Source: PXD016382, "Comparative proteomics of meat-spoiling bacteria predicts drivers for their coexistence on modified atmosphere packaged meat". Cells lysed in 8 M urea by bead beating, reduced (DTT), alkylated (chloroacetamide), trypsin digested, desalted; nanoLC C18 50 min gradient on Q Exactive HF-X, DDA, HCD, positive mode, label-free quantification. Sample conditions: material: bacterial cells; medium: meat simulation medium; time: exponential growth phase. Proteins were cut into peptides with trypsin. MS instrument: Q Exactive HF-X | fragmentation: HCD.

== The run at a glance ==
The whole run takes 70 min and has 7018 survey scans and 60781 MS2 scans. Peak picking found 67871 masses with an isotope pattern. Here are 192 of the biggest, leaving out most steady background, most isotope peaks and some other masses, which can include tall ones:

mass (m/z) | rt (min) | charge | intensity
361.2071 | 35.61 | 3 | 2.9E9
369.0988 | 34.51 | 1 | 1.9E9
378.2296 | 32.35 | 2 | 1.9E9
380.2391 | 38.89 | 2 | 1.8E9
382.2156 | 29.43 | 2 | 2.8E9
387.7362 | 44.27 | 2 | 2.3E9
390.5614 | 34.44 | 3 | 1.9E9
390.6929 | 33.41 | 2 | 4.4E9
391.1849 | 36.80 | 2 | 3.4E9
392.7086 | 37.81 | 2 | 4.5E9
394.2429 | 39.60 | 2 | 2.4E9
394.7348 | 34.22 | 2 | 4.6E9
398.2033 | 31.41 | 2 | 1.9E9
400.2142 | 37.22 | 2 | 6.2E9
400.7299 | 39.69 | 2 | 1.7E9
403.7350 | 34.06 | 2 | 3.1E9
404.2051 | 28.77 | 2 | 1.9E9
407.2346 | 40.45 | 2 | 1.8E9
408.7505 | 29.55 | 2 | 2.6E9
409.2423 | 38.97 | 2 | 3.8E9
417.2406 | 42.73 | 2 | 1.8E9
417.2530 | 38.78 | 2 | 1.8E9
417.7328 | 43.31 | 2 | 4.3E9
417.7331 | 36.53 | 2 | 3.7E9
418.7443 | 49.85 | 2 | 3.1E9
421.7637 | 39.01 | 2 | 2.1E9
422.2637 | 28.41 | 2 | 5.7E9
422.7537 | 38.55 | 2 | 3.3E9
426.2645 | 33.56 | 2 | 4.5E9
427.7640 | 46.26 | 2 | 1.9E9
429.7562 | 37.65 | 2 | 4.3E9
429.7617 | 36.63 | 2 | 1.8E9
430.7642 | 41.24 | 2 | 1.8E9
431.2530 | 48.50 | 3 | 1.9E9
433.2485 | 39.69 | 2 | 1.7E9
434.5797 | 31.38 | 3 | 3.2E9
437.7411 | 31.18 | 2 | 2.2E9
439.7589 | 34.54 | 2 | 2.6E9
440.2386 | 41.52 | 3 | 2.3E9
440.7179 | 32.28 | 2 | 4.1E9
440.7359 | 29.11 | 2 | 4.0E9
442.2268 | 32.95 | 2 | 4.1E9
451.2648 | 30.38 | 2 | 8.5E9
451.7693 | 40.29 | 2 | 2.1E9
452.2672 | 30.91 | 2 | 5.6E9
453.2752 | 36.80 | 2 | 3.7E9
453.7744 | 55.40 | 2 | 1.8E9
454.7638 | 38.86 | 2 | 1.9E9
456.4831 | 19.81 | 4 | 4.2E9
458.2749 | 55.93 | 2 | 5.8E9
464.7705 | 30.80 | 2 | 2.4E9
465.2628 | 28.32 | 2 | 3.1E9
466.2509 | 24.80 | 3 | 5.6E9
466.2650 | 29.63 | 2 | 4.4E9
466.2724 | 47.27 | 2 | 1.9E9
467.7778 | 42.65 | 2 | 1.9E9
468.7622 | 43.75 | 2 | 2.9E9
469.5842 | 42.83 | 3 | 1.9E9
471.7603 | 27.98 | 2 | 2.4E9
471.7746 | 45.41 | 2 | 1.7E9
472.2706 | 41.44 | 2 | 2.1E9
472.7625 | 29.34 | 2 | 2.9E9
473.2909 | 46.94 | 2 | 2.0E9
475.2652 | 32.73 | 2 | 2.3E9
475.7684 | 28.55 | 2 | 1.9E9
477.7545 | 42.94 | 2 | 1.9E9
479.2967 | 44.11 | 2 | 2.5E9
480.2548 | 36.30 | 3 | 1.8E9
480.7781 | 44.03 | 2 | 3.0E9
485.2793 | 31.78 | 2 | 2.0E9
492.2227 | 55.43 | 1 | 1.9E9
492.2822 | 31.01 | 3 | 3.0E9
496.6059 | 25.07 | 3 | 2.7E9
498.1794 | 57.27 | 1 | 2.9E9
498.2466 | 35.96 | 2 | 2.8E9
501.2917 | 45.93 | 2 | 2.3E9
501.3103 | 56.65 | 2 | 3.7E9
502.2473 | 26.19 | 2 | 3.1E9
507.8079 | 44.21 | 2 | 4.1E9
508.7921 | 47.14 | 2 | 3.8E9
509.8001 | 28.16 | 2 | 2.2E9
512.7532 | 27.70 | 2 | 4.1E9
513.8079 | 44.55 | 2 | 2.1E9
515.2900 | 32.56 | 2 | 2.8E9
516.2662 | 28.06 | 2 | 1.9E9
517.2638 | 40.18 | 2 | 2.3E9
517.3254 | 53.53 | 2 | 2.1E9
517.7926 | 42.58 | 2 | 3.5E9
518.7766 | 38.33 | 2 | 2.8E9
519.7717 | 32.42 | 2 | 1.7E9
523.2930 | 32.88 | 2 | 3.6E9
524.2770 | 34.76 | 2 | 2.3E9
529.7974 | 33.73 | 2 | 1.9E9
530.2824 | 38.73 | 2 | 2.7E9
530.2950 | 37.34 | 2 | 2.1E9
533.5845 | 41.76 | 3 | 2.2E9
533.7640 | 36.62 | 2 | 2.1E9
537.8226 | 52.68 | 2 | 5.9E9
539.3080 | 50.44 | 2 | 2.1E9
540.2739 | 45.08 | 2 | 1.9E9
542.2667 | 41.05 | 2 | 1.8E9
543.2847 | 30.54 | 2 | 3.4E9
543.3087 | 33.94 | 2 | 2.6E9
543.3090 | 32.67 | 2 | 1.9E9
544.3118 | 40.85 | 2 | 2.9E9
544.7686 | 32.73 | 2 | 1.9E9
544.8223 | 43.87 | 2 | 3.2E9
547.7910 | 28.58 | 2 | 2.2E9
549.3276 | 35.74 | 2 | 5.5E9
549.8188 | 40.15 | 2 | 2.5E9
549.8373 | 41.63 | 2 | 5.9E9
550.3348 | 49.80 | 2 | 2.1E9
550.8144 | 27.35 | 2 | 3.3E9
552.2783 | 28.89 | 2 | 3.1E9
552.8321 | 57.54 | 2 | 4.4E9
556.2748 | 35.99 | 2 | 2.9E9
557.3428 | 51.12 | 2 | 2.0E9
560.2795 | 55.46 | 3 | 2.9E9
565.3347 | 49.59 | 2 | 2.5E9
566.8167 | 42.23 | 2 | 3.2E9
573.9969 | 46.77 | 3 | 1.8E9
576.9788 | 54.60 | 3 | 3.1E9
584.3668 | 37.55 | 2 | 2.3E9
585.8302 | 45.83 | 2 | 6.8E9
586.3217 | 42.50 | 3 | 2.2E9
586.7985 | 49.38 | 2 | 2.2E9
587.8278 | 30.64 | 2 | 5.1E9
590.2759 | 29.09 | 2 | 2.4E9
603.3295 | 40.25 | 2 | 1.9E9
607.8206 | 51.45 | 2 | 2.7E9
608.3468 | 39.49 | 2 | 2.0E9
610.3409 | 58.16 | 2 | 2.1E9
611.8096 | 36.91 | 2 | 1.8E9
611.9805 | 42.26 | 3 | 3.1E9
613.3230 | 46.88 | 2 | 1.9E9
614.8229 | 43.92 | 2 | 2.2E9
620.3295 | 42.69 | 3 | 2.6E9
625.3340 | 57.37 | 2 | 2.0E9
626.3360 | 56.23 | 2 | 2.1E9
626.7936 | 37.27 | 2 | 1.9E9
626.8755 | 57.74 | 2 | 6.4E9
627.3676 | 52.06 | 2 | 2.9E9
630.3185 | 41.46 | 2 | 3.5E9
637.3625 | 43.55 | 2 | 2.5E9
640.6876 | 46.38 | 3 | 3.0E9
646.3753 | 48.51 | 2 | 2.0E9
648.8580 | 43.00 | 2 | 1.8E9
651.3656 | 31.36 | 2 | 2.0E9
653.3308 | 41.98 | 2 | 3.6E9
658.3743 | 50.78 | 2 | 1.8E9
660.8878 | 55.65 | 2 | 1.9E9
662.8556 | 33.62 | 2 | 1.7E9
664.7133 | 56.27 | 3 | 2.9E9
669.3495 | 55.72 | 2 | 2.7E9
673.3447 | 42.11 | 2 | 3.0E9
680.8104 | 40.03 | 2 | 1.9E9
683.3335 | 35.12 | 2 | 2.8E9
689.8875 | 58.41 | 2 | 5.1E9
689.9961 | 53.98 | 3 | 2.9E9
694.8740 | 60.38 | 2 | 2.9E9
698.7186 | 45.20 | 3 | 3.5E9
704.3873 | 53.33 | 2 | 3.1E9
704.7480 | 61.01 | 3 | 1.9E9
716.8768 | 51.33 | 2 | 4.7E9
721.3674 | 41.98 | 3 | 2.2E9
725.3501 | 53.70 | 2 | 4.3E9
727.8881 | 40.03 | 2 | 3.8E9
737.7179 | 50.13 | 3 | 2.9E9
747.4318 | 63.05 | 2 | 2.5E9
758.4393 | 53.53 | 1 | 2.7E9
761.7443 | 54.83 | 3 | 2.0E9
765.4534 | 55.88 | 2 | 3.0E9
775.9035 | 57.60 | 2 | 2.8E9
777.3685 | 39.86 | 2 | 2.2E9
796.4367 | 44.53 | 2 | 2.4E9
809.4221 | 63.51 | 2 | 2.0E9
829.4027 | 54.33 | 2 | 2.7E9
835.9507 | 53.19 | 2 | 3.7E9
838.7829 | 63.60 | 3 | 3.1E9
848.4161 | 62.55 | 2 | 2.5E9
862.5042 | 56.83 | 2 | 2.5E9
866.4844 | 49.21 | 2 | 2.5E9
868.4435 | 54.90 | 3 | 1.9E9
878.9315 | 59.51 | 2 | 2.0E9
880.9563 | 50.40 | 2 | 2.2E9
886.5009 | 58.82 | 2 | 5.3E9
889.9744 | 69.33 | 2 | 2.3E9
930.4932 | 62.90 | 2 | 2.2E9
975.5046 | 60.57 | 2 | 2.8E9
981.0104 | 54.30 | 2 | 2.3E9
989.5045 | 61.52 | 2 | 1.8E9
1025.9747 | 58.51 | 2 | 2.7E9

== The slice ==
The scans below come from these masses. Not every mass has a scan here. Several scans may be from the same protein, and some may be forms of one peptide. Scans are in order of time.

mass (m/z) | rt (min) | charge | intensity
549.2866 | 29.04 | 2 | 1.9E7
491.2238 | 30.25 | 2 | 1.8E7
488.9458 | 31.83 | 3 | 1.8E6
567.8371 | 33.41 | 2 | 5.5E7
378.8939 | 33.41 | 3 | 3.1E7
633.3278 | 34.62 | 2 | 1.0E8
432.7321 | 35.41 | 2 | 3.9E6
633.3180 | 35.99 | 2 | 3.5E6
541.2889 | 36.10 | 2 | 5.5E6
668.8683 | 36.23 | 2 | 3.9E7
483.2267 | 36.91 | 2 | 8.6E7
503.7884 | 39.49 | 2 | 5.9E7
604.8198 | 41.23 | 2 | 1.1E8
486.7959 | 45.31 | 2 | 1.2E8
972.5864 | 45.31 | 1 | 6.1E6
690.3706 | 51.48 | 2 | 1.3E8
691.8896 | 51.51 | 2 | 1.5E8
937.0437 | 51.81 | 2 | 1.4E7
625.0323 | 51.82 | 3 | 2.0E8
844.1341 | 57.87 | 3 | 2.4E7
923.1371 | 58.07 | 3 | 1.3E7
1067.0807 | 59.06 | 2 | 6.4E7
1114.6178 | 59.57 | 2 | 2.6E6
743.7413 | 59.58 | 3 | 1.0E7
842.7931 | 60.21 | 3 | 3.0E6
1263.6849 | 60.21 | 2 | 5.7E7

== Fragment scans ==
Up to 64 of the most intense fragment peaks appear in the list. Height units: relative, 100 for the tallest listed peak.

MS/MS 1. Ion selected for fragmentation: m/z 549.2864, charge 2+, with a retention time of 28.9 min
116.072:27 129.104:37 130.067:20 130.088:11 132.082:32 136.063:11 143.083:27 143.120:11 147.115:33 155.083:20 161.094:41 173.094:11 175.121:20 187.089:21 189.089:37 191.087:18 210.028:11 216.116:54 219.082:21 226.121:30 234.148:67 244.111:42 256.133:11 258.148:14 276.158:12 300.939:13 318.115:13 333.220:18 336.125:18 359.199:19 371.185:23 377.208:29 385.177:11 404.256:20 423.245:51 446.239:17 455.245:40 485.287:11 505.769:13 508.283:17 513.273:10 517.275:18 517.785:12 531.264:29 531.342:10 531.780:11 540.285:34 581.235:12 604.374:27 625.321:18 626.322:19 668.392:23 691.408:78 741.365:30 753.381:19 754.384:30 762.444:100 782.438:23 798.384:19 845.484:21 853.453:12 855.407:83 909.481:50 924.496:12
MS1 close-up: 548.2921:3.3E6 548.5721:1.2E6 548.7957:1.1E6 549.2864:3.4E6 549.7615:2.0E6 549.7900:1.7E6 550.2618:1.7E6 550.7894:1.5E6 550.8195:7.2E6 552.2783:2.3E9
Plausible peptides:
* STM(ox)ASSLAVSK: 0.99
What each peak is: y1+ +K 147.115, y2+ +S 234.148, y3+ +V 333.220, y4+ +A 404.256, y6+ +SL 604.374, y7+ +S 691.408, y8+ +A 762.444, y9+ +M(ox) 909.481, y9++ 455.245, y10++ +T 505.769, b2+ +ST 189.089, b3+ +M(ox) 336.125, b6+ +ASS 581.235, y1-H2O+ 129.104, y1-NH3+ 130.088, y9-CH4SO+ 845.484, y9-CH4SO++ 423.245, y9-H2O++ 446.239, b3-H2O+ 318.115, a2+ 161.094, p-H2O++ 540.285, internal AVS 258.148, internal ASSL 359.199

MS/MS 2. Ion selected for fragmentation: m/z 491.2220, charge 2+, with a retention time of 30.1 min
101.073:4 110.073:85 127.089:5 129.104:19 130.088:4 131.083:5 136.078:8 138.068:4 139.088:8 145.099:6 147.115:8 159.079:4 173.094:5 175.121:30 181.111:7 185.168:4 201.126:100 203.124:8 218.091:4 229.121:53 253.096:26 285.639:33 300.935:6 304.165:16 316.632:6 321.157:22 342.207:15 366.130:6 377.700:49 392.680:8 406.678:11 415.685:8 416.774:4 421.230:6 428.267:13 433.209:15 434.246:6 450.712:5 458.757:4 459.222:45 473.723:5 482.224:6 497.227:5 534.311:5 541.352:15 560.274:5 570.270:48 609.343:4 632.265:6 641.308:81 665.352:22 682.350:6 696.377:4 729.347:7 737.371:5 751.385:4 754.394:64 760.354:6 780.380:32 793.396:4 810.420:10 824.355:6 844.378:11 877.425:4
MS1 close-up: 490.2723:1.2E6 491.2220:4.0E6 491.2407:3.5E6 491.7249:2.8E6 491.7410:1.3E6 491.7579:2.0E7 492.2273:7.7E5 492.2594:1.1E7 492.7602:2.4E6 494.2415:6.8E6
Plausible peptides:
* HDMLYM(ox)R: 0.95
What each peak is: y1+ +R 175.121, y5+ 729.347, y6+ +D 844.378, b2+ +HD 253.096, b4+ +ML 497.227, y4-CH4SO+ 534.311, y5-CH4SO+ 665.352, y6-CH4SO+ 780.380, b3-H2O+ 366.130, p-CH4SO++ 459.222, p-H2O++ 482.224, imm H 110.073, imm Y 136.078
Further peaks fit a co-eluting peptide: DILAHEER [z=2] - b2+ 229.121, y2+ 304.165, b3+ 342.207, y3+ 433.209, y4+ 570.270, y5+ 641.308, y6+ 754.394

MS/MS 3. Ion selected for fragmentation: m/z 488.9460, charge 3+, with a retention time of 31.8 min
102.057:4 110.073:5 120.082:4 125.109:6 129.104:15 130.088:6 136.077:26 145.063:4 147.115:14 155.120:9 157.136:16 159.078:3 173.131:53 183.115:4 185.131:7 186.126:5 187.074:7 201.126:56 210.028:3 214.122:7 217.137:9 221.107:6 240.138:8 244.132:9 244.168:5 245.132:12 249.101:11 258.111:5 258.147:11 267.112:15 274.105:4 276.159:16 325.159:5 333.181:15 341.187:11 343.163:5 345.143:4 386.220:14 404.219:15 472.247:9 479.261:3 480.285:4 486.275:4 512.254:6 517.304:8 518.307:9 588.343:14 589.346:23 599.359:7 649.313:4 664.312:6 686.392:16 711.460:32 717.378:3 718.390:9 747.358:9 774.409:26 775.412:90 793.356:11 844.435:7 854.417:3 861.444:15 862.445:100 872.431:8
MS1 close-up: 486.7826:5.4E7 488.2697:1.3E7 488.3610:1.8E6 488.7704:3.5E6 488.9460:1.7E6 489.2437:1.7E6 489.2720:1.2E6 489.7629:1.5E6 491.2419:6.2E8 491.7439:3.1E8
Plausible peptides: no confident match

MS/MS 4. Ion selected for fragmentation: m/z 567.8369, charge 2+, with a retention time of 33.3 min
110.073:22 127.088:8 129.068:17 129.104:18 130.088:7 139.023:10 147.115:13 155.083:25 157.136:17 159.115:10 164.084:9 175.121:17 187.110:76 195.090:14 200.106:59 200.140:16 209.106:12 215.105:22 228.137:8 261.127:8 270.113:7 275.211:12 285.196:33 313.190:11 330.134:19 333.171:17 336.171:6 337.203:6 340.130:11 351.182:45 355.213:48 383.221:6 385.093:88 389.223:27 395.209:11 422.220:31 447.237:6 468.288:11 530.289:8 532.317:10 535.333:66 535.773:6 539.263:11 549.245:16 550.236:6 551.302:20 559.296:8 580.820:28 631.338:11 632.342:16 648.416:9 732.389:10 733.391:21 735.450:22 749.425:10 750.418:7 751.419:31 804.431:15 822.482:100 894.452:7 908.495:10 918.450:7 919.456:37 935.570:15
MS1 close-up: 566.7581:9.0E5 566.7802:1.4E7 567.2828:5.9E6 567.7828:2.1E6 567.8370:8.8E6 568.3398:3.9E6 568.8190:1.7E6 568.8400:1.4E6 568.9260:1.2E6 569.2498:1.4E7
Plausible peptides:
* AGAISSIPYKK: 0.99
What each peak is: y1+ +K 147.115, y2+ +K 275.211, y4+ +PY 535.333, y5+ +I 648.416, y6+ +S 735.450, y7+ +S 822.482, y8+ +I 935.570, y8++ 468.288, y10++ +GA 532.317, b2+ +AG 129.068, b3+ +A 200.106, b4+ +I 313.190, y1-H2O+ 129.104, y1-NH3+ 130.088, a4+ 285.196, internal PYK 389.223
Further peaks fit a co-eluting peptide: DVDATTFAHR [z=2] - y1+ 175.121, b2+ 215.105, b3+ 330.134, y3+ 383.221, y4+ 530.289, y5+ 631.338, y6+ 732.389, y8+ 918.450

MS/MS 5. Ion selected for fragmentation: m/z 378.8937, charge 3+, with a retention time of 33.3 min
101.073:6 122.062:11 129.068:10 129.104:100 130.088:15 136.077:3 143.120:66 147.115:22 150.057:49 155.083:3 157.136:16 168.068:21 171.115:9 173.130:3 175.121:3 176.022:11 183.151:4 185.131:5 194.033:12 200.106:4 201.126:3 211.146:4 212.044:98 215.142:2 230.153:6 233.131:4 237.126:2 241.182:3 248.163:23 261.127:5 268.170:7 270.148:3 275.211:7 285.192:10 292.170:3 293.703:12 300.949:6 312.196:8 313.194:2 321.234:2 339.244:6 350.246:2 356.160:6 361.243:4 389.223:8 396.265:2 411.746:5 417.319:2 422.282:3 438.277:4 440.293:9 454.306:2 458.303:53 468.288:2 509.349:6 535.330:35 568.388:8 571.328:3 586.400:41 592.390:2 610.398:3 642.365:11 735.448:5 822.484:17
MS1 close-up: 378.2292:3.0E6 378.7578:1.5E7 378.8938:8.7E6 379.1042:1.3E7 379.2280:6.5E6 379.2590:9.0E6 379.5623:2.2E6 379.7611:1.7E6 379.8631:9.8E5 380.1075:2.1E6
Same neutral mass as scan 4, in a different charge state and at about the same time. The peaks in common include scan 4's b3+, b4+, y1+, y2+, y4+, y6+, y7+ and y8++.
Plausible peptides:
* AGAISSIPYKK: 0.99
What each peak is: y1+ +K 147.115, y2+ +K 275.211, y3+ +Y 438.277, y4+ +P 535.330, y4++ 268.170, y6+ +SI 735.448, y7+ +S 822.484, y7++ 411.746, y8++ +I 468.288, b2+ +AG 129.068, b3+ +A 200.106, b4+ +I 313.194, y1-H2O+ 129.104, y1-NH3+ 130.088, a2+ 101.073, imm Y 136.077

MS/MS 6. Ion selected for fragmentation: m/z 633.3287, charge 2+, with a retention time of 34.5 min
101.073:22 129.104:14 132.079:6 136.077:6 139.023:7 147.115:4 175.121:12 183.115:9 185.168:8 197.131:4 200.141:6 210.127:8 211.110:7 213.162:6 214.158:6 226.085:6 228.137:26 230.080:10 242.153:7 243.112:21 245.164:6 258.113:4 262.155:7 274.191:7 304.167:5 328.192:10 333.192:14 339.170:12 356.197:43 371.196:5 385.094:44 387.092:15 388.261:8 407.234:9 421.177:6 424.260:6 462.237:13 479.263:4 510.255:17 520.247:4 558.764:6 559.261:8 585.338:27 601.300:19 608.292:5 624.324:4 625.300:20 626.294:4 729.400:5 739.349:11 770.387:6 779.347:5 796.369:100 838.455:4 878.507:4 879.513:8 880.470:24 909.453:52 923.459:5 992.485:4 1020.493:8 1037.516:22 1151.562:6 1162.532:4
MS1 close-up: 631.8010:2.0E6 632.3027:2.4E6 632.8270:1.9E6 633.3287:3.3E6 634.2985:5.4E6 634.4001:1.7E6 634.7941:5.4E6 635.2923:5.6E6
Plausible peptides:
* INQLGNYEASR picked at isotope +1: 0.99
What each peak is: y1+ +R 175.121, y2+ +S 262.155, y3+ +A 333.192, y4+ +E 462.237, y5+ +Y 625.300, y6+ +N 739.349, y7+ +G 796.369, y8+ +L 909.453, y9+ +Q 1037.516, y10+ +N 1151.562, b2+ +IN 228.137, b3+ +Q 356.197, y7-NH3+ 779.347, y9-NH3+ 1020.493, y9-H2O++ 510.255, b2-H2O+ 210.127, b2-NH3+ 211.110, b3-NH3+ 339.170, a2+ 200.141, internal QL-CO 214.158, internal QL 242.153, internal NQ 243.112, imm Q 101.073, imm Y 136.077

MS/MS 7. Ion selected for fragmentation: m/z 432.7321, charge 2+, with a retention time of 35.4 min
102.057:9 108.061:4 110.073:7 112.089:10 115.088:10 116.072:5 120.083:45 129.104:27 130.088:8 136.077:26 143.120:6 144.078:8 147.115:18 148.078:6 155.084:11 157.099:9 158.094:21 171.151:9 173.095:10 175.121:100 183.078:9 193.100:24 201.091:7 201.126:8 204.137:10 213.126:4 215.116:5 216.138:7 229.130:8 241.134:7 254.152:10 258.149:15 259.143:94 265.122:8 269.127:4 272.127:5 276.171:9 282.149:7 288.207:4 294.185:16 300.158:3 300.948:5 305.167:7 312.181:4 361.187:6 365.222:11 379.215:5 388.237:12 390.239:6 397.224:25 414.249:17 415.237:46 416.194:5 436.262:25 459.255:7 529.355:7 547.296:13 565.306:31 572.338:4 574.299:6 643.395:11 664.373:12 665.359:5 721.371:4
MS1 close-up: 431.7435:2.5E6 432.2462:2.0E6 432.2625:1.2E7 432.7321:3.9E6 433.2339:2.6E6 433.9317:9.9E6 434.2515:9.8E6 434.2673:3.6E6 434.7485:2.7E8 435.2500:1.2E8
Plausible peptides:
* EAVEAAFK: 0.99
What each peak is: y1+ +K 147.115, y2+ +F 294.185, y3+ +A 365.222, y4+ +A 436.262, y5+ +E 565.306, y6+ +V 664.373, b2+ +EA 201.091, b3+ +V 300.158, y1-H2O+ 129.104, y1-NH3+ 130.088, y5-H2O+ 547.296, b2-H2O+ 183.078, b3-H2O+ 282.149, a1+ 102.057, a2+ 173.095, internal EAA 272.127, imm F 120.083

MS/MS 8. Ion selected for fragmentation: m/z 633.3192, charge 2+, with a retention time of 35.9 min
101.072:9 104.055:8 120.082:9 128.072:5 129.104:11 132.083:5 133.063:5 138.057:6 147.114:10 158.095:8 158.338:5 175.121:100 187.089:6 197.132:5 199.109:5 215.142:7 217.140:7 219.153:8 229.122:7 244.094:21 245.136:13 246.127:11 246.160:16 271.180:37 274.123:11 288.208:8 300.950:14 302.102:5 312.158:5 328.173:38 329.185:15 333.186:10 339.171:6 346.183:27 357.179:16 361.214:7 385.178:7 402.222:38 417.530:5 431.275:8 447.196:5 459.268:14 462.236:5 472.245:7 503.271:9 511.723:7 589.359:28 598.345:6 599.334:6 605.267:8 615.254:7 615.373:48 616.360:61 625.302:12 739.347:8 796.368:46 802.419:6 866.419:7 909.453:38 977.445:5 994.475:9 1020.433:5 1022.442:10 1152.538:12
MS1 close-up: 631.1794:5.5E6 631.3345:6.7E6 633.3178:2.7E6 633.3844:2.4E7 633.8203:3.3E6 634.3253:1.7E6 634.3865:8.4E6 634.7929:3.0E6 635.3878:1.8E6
Plausible peptides:
* IN(deam)QLGNYEASR: 0.99
What each peak is: y1+ +R 175.121, y4+ +EAS 462.236, y5+ +Y 625.302, y6+ +N 739.347, y7+ +G 796.368, y8+ +L 909.453, y10+ +N(deam)Q 1152.538, b2+ +IN(deam) 229.122, b3+ +Q 357.179, y1-NH3+ 158.095, b3-H2O+ 339.171, a3+ 329.185, imm Q 101.072

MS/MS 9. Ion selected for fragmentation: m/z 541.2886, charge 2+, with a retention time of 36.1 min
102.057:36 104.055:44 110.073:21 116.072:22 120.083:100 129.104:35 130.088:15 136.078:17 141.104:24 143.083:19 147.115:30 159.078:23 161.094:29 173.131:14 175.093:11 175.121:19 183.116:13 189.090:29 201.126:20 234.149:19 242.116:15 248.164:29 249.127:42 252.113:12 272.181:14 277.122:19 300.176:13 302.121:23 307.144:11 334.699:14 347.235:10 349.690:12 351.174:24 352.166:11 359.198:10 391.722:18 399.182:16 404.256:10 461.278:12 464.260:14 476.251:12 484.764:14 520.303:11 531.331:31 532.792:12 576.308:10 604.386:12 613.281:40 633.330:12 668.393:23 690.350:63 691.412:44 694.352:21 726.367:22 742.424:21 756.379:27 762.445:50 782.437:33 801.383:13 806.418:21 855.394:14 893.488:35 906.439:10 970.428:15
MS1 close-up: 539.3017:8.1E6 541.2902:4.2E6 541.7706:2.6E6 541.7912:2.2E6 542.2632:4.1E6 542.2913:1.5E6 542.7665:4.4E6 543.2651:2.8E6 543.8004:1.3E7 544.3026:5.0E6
Compared with scan 1, this peptide measures about 16.00 Da lighter. Recurring here: that scan's b2+, y1+, y2+, y4+, y7+ and y8+. Shifted by that mass: scan 1's y9+ to 893.488.
Plausible peptides:
* STMASSLAVSK: 0.99
What each peak is: y1+ +K 147.115, y2+ +S 234.149, y4+ +AV 404.256, y7+ +SSL 691.412, y8+ +A 762.445, y9+ +M 893.488, b2+ +ST 189.090, y1-H2O+ 129.104, y1-NH3+ 130.088, b3-H2O+ 302.121, a2+ 161.094, internal ASSL 359.198, imm M 104.055

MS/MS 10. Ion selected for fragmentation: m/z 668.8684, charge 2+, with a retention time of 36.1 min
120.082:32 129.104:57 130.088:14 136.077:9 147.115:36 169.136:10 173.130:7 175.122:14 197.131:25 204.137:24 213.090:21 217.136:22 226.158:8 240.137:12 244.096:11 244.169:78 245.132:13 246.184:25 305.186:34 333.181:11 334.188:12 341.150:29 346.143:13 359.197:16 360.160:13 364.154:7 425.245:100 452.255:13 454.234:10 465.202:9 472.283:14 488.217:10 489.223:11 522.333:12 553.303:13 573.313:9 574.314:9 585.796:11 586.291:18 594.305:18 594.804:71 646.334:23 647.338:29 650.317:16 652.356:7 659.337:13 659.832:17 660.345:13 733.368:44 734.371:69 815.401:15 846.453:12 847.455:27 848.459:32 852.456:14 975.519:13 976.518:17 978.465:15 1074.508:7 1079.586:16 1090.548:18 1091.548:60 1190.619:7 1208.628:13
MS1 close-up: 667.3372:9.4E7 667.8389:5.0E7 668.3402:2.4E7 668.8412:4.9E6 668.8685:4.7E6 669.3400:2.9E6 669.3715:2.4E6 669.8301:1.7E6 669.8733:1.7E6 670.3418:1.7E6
Plausible peptides:
* KENINTDYIVK: 0.99
What each peak is: y1+ +K 147.115, y2+ +V 246.184, y4+ +YI 522.333, y7+ +NTD 852.456, y9+ +NI 1079.586, y10+ +E 1208.628, b7+ 815.401, b8+ +Y 978.465, b9+ +I 1091.548, b10+ +V 1190.619, y1-H2O+ 129.104, y1-NH3+ 130.088, b2-H2O+ 240.137, imm Y 136.077
Further peaks fit a co-eluting peptide: FPDQLSGGQTQR [z=2] - y1+ 175.122, b2+ 245.132, b3+ 360.160, b4+ 488.217, y6+ 646.334, y7+ 733.368, y8+ 846.453

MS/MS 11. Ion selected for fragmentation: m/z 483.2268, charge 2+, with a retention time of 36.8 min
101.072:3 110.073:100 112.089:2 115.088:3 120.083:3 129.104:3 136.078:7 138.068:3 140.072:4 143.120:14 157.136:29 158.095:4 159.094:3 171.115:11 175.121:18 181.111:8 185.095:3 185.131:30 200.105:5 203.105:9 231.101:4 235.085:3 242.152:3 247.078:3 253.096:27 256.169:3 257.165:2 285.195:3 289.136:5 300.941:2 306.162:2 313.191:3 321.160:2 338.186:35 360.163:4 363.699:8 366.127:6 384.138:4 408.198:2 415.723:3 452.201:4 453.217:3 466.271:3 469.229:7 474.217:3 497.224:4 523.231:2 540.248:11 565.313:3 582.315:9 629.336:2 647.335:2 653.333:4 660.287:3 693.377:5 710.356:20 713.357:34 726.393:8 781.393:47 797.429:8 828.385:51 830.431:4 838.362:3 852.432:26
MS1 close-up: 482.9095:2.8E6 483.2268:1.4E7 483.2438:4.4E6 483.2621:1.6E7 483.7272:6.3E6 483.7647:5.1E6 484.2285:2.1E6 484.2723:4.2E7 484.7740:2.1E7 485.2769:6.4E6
Against scan 2, the neutral mass is about 15.99 Da lighter. The peaks in common include scan 2's b2+, b4+ and y1+. Shifted by that mass: that scan's y5+ to 713.357, y6+ to 828.385.
Plausible peptides:
* HDMLYMR: 0.99
What each peak is: y1+ +R 175.121, y2+ +M 306.162, y3+ +Y 469.229, y4+ +L 582.315, y5+ +M 713.357, y6+ +D 828.385, b2+ +HD 253.096, b3+ +M 384.138, b4+ +L 497.224, b5+ +Y 660.287, y1-NH3+ 158.095, y2-NH3+ 289.136, y3-NH3+ 452.201, b2-H2O+ 235.085, b3-H2O+ 366.127, p-H2O++ 474.217, internal DM 247.078, internal DML 360.163, internal MLY 408.198, internal DMLY 523.231, imm H 110.073, imm R-NH3 112.089, imm Y 136.078
Further peaks fit a co-eluting peptide: IAAGLSDYR [z=2] - b2+ 185.131, b3+ 256.169, b4+ 313.191, y2+ 338.186, y3+ 453.217, y4+ 540.248, y5+ 653.333, y6+ 710.356, y7+ 781.393, y8+ 852.432

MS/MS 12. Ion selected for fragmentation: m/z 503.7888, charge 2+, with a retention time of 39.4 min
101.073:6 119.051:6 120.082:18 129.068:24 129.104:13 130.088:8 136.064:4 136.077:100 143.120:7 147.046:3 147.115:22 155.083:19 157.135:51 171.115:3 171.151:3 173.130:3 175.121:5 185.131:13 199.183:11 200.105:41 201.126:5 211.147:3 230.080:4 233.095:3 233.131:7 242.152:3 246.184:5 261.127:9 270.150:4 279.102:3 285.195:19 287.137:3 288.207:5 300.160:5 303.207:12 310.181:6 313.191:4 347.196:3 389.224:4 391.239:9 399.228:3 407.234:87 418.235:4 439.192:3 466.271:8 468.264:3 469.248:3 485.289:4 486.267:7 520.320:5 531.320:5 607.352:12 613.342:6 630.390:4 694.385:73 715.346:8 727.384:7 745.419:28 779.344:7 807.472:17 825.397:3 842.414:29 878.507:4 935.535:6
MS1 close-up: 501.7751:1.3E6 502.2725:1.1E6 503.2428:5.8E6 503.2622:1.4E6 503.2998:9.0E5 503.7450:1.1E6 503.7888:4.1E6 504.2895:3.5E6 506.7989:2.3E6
Against scan 4, the neutral mass is about 128.10 Da lighter. The peaks in common include scan 4's b2+, b3+, b4+ and y1+. Shifted by that mass: scan 4's y4+ to 407.234 (y3+ here), y5+ to 520.320 (y4+ here), y6+ to 607.352 (y5+ here), y7+ to 694.385 (y6+ here), y8+ to 807.472 (y7+ here).
Plausible peptides:
* AGAISSIPYK: 0.99
What each peak is: y1+ +K 147.115, y2+ +Y 310.181, y3+ +P 407.234, y4+ +I 520.320, y5+ +S 607.352, y6+ +S 694.385, y7+ +I 807.472, y8+ +A 878.507, y9+ +G 935.535, y9++ 468.264, b2+ +AG 129.068, b3+ +A 200.105, b4+ +I 313.191, y1-H2O+ 129.104, y1-NH3+ 130.088, y3-H2O+ 389.224, b6-H2O+ 469.248, a2+ 101.073, a4+ 285.195, internal AI-CO 157.135, internal IS-CO 173.130, internal AI 185.131, internal IS 201.126, internal IP 211.147, internal PY-CO 233.131, internal GAI 242.152, internal PY 261.127, imm Y 136.077

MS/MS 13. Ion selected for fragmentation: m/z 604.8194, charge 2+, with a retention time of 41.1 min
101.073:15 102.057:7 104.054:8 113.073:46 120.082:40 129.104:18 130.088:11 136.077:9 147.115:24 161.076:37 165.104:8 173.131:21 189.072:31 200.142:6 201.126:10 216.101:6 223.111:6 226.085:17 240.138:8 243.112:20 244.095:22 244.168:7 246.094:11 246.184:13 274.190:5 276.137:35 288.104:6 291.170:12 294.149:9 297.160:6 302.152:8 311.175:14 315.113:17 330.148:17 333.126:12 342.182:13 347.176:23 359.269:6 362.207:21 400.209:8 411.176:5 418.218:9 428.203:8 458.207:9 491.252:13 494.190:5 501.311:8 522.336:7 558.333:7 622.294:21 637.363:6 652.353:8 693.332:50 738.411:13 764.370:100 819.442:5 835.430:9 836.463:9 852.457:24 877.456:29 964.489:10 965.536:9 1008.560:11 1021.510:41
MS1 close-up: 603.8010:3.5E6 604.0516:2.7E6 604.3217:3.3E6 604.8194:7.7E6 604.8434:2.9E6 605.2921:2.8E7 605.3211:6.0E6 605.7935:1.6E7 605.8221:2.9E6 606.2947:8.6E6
Relative to scan 10, the neutral mass is about 128.10 Da lighter. Recurring here: scan 10's y1+, y2+, y4+ and y7+.
Plausible peptides:
* ENINTDYIVK: 0.99
What each peak is: y1+ +K 147.115, y2+ +V 246.184, y3+ +I 359.269, y4+ +Y 522.336, y5+ +D 637.363, y6+ +T 738.411, y7+ +N 852.457, y8+ +I 965.536, b2+ +EN 244.095, y1-H2O+ 129.104, y1-NH3+ 130.088, y7-NH3+ 835.430, y7-NH3++ 418.218, b2-H2O+ 226.085, a1+ 102.057, a2+ 216.101, imm Y 136.077

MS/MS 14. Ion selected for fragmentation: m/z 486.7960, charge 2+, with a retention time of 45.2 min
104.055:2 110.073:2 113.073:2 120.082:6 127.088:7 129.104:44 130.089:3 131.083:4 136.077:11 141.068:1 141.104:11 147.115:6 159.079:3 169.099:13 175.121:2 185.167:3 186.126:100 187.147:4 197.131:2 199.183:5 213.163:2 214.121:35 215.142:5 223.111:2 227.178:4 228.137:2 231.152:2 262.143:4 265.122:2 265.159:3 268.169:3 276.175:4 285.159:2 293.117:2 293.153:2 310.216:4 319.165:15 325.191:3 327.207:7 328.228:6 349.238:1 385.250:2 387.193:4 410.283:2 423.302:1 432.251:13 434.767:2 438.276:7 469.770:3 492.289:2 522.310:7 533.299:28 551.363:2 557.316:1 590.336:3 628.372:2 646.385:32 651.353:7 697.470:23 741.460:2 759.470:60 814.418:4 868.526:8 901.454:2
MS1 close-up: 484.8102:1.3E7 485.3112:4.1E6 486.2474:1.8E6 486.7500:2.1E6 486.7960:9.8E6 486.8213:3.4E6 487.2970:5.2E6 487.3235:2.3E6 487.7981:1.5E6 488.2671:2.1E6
Plausible peptides:
* NVIITLGDK: 0.99
What each peak is: y1+ +K 147.115, y2+ +D 262.143, y3+ +G 319.165, y4+ +L 432.251, y5+ +T 533.299, y6+ +I 646.385, y7+ +I 759.470, b2+ +NV 214.121, b3+ +I 327.207, y1-H2O+ 129.104, y1-NH3+ 130.089, y6-H2O+ 628.372, y7-H2O+ 741.460, a2+ 186.126, internal VI-CO 185.167, internal IT-CO 187.147, internal IT-H2O 197.131, internal II-CO 199.183, internal VI 213.163, internal IT 215.142, internal II 227.178, internal IIT-H2O 310.216, internal IIT 328.228, internal ITLG 385.250, internal TLGD 387.193

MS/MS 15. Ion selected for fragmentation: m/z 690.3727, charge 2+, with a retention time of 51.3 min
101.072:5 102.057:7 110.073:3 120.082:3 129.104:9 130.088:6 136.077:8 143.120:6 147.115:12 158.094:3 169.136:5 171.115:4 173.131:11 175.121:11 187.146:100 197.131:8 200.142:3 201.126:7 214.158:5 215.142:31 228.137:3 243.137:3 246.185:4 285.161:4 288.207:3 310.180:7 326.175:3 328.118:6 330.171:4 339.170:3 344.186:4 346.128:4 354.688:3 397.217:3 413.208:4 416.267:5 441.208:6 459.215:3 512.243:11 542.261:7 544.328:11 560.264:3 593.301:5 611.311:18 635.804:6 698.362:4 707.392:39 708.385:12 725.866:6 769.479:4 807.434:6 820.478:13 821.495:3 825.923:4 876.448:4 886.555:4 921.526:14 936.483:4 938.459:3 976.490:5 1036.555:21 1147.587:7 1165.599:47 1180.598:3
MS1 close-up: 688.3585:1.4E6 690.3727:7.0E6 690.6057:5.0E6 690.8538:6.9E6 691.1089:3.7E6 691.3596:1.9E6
Plausible peptides:
* TIEDTIYQQLR: 0.99
What each peak is: y1+ +R 175.121, y2+ +L 288.207, y3+ +Q 416.267, y4+ +Q 544.328, y5+ +Y 707.392, y6+ +I 820.478, y7+ +T 921.526, y8+ +D 1036.555, y9+ +E 1165.599, b2+ +TI 215.142, b3+ +E 344.186, b4+ +D 459.215, b5+ +T 560.264, y1-NH3+ 158.094, y9-H2O+ 1147.587, b2-H2O+ 197.131, b3-H2O+ 326.175, b4-H2O+ 441.208, a2+ 187.146, internal IE 243.137, internal EDT-H2O 328.118, internal DTI 330.171, internal EDT 346.128, imm Q 101.072, imm E 102.057, imm Y 136.077

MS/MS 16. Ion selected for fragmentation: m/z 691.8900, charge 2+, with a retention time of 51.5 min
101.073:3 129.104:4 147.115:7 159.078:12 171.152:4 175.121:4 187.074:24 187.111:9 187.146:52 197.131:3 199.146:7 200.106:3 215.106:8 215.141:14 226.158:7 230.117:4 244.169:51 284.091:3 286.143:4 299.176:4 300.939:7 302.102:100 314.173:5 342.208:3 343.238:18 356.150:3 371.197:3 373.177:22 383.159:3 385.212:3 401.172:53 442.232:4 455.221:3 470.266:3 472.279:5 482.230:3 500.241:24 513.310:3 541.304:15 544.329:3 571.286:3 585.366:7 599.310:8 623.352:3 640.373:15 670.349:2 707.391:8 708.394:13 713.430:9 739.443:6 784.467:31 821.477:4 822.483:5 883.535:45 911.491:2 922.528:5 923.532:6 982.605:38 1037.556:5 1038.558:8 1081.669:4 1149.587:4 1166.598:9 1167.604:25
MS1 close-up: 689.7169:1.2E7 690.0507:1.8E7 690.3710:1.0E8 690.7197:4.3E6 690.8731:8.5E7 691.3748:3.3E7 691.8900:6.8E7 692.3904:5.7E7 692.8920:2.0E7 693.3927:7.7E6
Plausible peptides:
* DADVVVAQLEVPK: 0.99
What each peak is: y1+ +K 147.115, y2+ +P 244.169, y3+ +V 343.238, y4+ +E 472.279, y5+ +L 585.366, y6+ +Q 713.430, y7+ +A 784.467, y8+ +V 883.535, y9+ +V 982.605, y10+ +V 1081.669, b2+ +DA 187.074, b3+ +D 302.102, b4+ +V 401.172, b5+ +V 500.241, b6+ +V 599.310, b7+ +A 670.349, b9+ +QL 911.491, y1-H2O+ 129.104, y2-H2O+ 226.158, b3-H2O+ 284.091, b4-H2O+ 383.159, b5-H2O+ 482.230, a2+ 159.078, a4+ 373.177, internal VV-CO 171.152, internal DV-CO 187.111, internal VP 197.131, internal VV 199.146, internal AQ 200.106, internal DV 215.106, internal ADV 286.143, internal VAQ 299.176, internal DVV 314.173, internal LEV 342.208, internal QLE 371.197, internal ADVV 385.212, internal AQLE 442.232, internal QLEV 470.266, imm Q 101.073

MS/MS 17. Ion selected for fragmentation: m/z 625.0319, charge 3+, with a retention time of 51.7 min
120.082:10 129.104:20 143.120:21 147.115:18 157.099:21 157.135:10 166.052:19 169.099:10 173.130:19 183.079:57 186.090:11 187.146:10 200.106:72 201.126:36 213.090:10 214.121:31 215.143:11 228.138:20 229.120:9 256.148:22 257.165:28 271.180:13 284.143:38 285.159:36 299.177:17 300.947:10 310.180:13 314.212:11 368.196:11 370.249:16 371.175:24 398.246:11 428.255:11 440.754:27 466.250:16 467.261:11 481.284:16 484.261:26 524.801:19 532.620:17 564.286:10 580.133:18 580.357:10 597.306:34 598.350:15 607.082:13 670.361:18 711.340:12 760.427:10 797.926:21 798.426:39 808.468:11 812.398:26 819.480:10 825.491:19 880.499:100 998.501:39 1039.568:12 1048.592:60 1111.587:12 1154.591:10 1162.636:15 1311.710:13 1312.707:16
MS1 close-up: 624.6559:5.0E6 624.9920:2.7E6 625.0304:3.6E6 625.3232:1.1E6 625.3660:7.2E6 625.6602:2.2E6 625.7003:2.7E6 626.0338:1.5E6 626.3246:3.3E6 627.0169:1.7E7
Plausible peptides:
* VGGAITVLNPAPITHDLGK: 0.99
What each peak is: y1+ +K 147.115, y6+ 670.361, y8+ +PI 880.499, y8++ 440.754, y10+ +PA 1048.592, y10++ 524.801, y11+ +N 1162.636, b2+ +VG 157.099, b3+ +G 214.121, b4+ +A 285.159, b5+ +I 398.246, b9+ 825.491, b6-H2O+ 481.284, b7-H2O+ 580.357, b9-NH3+ 808.468, a2+ 129.104, a4+ 257.165, a5+ 370.249, internal GGA 186.090, internal GGAI 299.177, internal ITV 314.212, internal TVLN 428.255, internal PITHD 564.286

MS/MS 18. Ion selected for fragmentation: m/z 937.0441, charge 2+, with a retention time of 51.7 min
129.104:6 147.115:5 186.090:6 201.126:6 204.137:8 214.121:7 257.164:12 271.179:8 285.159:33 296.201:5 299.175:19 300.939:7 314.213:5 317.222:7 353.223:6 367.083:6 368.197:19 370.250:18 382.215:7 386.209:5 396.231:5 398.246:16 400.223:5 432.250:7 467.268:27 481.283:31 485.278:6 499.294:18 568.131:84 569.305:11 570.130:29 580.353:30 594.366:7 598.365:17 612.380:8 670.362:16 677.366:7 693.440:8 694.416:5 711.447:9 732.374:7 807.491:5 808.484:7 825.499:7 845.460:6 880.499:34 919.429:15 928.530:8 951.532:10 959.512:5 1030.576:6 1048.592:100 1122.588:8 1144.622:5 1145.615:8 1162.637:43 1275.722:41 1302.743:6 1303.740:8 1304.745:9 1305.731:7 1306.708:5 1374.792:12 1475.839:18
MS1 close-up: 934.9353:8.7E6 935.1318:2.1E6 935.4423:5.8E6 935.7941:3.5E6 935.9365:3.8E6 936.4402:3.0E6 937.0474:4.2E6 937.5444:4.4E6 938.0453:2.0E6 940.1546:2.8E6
Same neutral mass as scan 17, in a different charge state and at about the same time. The peaks in common include that scan's b4+, b5+, b9+, y1+, y6+, y8+, y10+ and y11+.
Plausible peptides:
* VGGAITVLNPAPITHDLGK: 0.99
What each peak is: y1+ +K 147.115, y2+ +G 204.137, y3+ +L 317.222, y4+ +D 432.250, y6+ +TH 670.362, y8+ +PI 880.499, y9+ +A 951.532, y10+ +P 1048.592, y11+ +N 1162.637, y12+ +L 1275.722, y13+ +V 1374.792, y14+ +T 1475.839, b3+ +VGG 214.121, b4+ +A 285.159, b5+ +I 398.246, b6+ +T 499.294, b7+ +V 598.365, b8+ +L 711.447, b9+ +N 825.499, y9-H2O++ 467.268, y10-H2O+ 1030.576, y11-H2O+ 1144.622, y11-NH3+ 1145.615, b6-H2O+ 481.283, b7-H2O+ 580.353, b8-H2O+ 693.440, a2+ 129.104, a4+ 257.164, a5+ 370.250, p-NH3++ 928.530, internal GGA 186.090, internal TV 201.126, internal ITV-H2O 296.201, internal GGAI 299.175, internal ITV 314.213, internal LNPA 396.231, internal PITHDL 677.366

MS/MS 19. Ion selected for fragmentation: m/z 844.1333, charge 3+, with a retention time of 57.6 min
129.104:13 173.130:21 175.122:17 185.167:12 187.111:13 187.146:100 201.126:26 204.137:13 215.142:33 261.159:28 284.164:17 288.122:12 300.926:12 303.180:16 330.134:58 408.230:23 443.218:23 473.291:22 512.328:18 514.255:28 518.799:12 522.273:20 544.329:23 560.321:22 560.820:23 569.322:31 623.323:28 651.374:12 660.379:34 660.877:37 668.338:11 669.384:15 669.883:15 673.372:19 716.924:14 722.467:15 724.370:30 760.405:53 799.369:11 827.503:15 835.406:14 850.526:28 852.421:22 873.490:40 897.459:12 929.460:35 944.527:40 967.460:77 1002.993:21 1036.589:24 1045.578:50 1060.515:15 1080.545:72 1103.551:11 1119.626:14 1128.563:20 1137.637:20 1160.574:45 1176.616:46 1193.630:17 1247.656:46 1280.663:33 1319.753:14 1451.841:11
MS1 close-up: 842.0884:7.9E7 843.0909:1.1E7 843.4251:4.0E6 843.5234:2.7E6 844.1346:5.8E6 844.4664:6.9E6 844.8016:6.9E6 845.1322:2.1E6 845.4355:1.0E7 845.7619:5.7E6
Plausible peptides:
* IERLPLQGETISIIDQTTNFGGK: 0.99
What each peak is: y2+ +GK 204.137, y3+ +G 261.159, y4+ +F 408.230, y5+ +N 522.273, y6+ +T 623.323, y7+ +T 724.370, y9+ +DQ 967.460, y10+ +I 1080.545, y11+ +I 1193.630, y12+ +S 1280.663, b4+ 512.328, b6+ +PL 722.467, b7+ +Q 850.526, b9+ +GE 1036.589, b9++ 518.799, b10+ +T 1137.637, b10++ 569.322, b12++ +IS 669.384, y1-H2O+ 129.104, y2-NH3+ 187.111, y8-NH3+ 835.406, b10-H2O+ 1119.626, b10-H2O++ 560.321, b12-H2O+ 1319.753, b12-H2O++ 660.379, b13-H2O++ 716.924, a2+ 215.142, internal IS-CO 173.130, internal IS 201.126, internal GET 288.122, b10-H2O++ isotope 560.820, b12-H2O++ isotope 660.877, b12++ isotope 669.883

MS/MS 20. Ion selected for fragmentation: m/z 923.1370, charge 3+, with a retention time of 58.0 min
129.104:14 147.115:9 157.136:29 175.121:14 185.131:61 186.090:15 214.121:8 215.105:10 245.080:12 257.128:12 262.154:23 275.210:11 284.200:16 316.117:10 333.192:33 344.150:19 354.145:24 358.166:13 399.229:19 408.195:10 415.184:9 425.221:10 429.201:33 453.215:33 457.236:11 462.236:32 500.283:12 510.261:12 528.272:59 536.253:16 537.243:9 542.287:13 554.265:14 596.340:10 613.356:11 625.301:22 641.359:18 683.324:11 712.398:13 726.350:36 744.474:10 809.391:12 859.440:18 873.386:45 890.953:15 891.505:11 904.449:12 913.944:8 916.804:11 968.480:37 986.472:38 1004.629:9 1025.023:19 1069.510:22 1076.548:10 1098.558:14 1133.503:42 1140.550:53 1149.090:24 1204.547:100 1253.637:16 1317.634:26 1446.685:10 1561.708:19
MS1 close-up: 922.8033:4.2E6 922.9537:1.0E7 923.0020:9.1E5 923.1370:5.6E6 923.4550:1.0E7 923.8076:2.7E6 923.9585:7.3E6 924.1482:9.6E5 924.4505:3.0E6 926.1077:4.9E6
Plausible peptides:
* QGANVTFIGATGDDDNGELFNELLKK picked at isotope +1: 0.85
What each peak is: y1+ +K 147.115, y2+ +K 275.210, y6+ 744.474, y8+ +LF 1004.629, y16++ 904.449, y18++ +GA 968.480, y19++ +I 1025.023, y20++ +F 1098.558, y21++ +T 1149.090, b2+ +QG 186.090, b3+ +A 257.128, y1-H2O+ 129.104, b4-NH3+ 354.145, b5-NH3+ 453.215, b6-NH3+ 554.265, p-H2O+++ 916.804

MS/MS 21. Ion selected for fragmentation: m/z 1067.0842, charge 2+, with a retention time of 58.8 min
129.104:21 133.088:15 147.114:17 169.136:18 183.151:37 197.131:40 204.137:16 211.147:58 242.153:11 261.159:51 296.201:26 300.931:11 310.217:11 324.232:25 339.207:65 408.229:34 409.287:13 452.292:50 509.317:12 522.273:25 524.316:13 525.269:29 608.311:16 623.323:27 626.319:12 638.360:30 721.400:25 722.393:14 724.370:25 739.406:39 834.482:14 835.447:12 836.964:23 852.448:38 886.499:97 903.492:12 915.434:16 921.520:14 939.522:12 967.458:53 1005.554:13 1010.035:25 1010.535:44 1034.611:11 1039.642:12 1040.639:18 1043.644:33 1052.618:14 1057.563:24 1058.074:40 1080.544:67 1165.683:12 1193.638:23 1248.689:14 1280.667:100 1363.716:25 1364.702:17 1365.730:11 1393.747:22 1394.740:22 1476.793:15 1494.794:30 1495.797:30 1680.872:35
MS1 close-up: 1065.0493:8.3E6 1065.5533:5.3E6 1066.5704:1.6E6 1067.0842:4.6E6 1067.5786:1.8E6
Plausible peptides:
* LPLQGETISIIDQTTNFGGK picked at isotope +1: 0.99
What each peak is: y1+ +K 147.114, y2+ +G 204.137, y3+ +G 261.159, y4+ +F 408.229, y5+ +N 522.273, y6+ +T 623.323, y7+ +T 724.370, y9+ +DQ 967.458, y10+ +I 1080.544, y11+ +I 1193.638, y12+ +S 1280.667, y13+ +I 1393.747, y14+ +T 1494.794, y16+ +GE 1680.872, y19++ +PLQ 1010.035, b2+ +LP 211.147, b3+ +L 324.232, b4+ +Q 452.292, b5+ +G 509.317, b6+ +E 638.360, b7+ +T 739.406, b9+ +IS 939.522, b10+ +I 1052.618, b11+ +I 1165.683, y1-H2O+ 129.104, y14-H2O+ 1476.793, b7-H2O+ 721.400, b8-H2O+ 834.482, b9-H2O+ 921.520, b10-H2O+ 1034.611, a2+ 183.151, p-H2O++ 1057.563, p-NH3++ 1058.074, internal LQ 242.153, internal PLQ 339.207, internal PLQGE 525.269, internal PLQGET 626.319, y19++ isotope 1010.535, y13+ isotope 1394.740, y14+ isotope 1495.797

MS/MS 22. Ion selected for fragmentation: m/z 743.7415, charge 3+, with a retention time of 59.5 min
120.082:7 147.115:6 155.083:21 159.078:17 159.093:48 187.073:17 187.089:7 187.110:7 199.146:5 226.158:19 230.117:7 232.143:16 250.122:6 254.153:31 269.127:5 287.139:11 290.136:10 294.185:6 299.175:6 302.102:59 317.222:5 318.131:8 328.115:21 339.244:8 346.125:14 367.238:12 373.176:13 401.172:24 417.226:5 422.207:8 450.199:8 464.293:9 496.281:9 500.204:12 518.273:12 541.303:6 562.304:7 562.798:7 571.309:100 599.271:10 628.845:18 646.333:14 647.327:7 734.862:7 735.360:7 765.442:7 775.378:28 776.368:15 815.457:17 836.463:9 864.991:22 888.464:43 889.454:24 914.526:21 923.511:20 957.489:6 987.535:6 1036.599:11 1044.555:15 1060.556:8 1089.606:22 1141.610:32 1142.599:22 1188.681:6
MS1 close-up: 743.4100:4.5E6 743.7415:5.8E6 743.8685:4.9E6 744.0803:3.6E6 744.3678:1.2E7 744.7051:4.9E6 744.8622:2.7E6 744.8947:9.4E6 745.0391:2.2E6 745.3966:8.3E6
Plausible peptides:
* DADVVVAQLEVPKEAVEAAFK picked at isotope +1: 0.90
What each peak is: y1+ +K 147.115, y2+ +F 294.185, y10+ 1089.606, y11+ +V 1188.681, y15++ 815.457, y16++ +V 864.991, y17++ +V 914.526, b2+ +DA 187.073, b3+ +D 302.102, b4+ +V 401.172, b17-NH3++ 888.464, a2+ 159.078, a4+ 373.176, internal VAQ 299.175, imm F 120.082

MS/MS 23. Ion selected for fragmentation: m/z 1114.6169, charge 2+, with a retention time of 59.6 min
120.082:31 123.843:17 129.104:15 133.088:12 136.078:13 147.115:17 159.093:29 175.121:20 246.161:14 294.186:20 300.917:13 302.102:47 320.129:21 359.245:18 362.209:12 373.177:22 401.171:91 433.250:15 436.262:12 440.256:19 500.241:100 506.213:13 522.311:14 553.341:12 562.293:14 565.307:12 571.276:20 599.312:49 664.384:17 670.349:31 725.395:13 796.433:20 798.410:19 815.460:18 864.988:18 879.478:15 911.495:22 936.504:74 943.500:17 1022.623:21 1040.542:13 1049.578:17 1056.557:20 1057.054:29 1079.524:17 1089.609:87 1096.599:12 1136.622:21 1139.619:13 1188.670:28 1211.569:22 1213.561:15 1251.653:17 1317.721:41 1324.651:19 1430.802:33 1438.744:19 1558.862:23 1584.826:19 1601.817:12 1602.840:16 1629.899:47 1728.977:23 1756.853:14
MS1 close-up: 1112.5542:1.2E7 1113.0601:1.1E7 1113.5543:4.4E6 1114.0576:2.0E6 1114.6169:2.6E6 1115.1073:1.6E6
Compared with scan 16, this peptide measures about 845.45 Da heavier. Recurring here: that scan's b3+, b4+, b5+, b6+, b7+, b9+ and y1+. Moved by the same mass: scan 16's y2+ to 1089.609 (y10+ here), y3+ to 1188.670 (y11+ here), y4+ to 1317.721 (y12+ here), y5+ to 1430.802 (y13+ here), y6+ to 1558.862 (y14+ here).
Plausible peptides:
* DADVVVAQLEVPKEAVEAAFK: 0.90
What each peak is: y1+ +K 147.115, y2+ +F 294.186, y4+ +AA 436.262, y5+ +E 565.307, y10+ 1089.609, y11+ +V 1188.670, y12+ +E 1317.721, y13+ +L 1430.802, y14+ +Q 1558.862, y15+ +A 1629.899, y15++ 815.460, y16+ +V 1728.977, y16++ 864.988, b3+ +DAD 302.102, b4+ +V 401.171, b5+ +V 500.241, b6+ +V 599.312, b7+ +A 670.349, b8+ +Q 798.410, b9+ +L 911.495, b10+ +E 1040.542, b11+ +V 1139.619, y1-H2O+ 129.104, a4+ 373.177, imm F 120.082

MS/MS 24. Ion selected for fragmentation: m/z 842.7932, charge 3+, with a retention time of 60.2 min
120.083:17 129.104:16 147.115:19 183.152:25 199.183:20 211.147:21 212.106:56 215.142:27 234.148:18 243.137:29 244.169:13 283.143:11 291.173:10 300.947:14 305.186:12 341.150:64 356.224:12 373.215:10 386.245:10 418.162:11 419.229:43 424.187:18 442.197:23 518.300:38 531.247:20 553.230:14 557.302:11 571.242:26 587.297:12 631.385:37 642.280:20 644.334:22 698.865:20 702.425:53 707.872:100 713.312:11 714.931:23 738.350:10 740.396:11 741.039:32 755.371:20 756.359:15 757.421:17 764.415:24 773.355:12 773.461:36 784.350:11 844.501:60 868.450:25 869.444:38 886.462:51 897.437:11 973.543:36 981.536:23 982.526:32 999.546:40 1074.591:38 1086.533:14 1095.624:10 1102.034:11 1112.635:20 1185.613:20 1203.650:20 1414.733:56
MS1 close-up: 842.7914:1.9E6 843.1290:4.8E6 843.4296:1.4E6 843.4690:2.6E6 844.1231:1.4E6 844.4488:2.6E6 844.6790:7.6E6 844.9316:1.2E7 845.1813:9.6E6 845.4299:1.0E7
Plausible peptides:
* ELISNTDLIIPNETEAAALVNASK: 0.99
What each peak is: y1+ +K 147.115, y2+ +S 234.148, y3+ +A 305.186, y4+ +N 419.229, y5+ +V 518.300, y6+ +L 631.385, y7+ +A 702.425, y8+ +A 773.461, y9+ +A 844.501, y10+ +E 973.543, y11+ +T 1074.591, y14+ +PNE 1414.733, y14++ 707.872, y15++ +I 764.415, b2+ +EL 243.137, b3+ +I 356.224, b5+ +SN 557.302, b8+ +TDL 886.462, b9+ +I 999.546, b10+ +I 1112.635, y1-H2O+ 129.104, y14-H2O++ 698.865, b7-H2O+ 755.371, b8-H2O+ 868.450, b8-NH3+ 869.444, b9-H2O+ 981.536, b9-NH3+ 982.526, a2+ 215.142, internal IP-CO 183.152, internal IP 211.147, internal PN 212.106, internal PNE 341.150, internal SNTD 418.162, internal PNET 442.197, internal PNETE 571.242, internal PNETEA 642.280

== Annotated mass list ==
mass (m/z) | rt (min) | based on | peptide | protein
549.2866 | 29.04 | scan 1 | STM(ox)ASSLAVSK | rbsK
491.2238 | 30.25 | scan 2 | HDMLYM(ox)R | rbsK
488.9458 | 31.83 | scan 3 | no label | -
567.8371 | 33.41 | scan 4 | AGAISSIPYKK | rbsK
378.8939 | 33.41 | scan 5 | AGAISSIPYKK | rbsK
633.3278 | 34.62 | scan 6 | INQLGNYEASR picked at isotope +1 | rbsK
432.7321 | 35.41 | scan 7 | EAVEAAFK | rbsK
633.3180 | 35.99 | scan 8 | IN(deam)QLGNYEASR | rbsK
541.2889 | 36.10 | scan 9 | STMASSLAVSK | rbsK
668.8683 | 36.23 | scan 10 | KENINTDYIVK | rbsK
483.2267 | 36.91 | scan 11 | HDMLYMR | rbsK
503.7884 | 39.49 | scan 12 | AGAISSIPYK | rbsK
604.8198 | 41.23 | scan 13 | ENINTDYIVK | rbsK
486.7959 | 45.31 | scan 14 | NVIITLGDK | rbsK
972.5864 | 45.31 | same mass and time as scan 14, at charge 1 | NVIITLGDK | rbsK
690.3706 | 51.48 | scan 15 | TIEDTIYQQLR | rbsK
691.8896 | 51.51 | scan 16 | DADVVVAQLEVPK | rbsK
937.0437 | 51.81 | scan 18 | VGGAITVLNPAPITHDLGK | rbsK (or a close relative)
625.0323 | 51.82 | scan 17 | VGGAITVLNPAPITHDLGK | rbsK (or a close relative)
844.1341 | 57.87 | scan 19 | IERLPLQGETISIIDQTTNFGGK | rbsK
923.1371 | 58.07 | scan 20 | QGANVTFIGATGDDDNGELFNELLKK picked at isotope +1 | rbsK
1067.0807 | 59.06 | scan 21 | LPLQGETISIIDQTTNFGGK picked at isotope +1 | rbsK
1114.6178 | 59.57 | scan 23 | DADVVVAQLEVPKEAVEAAFK | rbsK
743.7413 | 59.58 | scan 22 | DADVVVAQLEVPKEAVEAAFK picked at isotope +1 | rbsK
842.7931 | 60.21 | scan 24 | ELISNTDLIIPNETEAAALVNASK | rbsK
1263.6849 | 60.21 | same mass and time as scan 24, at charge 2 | ELISNTDLIIPNETEAAALVNASK | rbsK

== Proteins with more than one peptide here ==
- Scans 1, 2, 4, 5, 6, 7, 8, 9, 10, 11, 12, 13, 14, 15, 16, 17, 18, 19, 20, 21, 22, 23 and 24: 17 peptides of Ribokinase (rbsK, A0A9Q3SY32). These scans cover residues 18-40, 51-86, 130-150, 154-196, 202-212, 218-226, 266-272, 278-299 and 305-315 of its 315 residues. 1 of the peptides could also come from a close relative.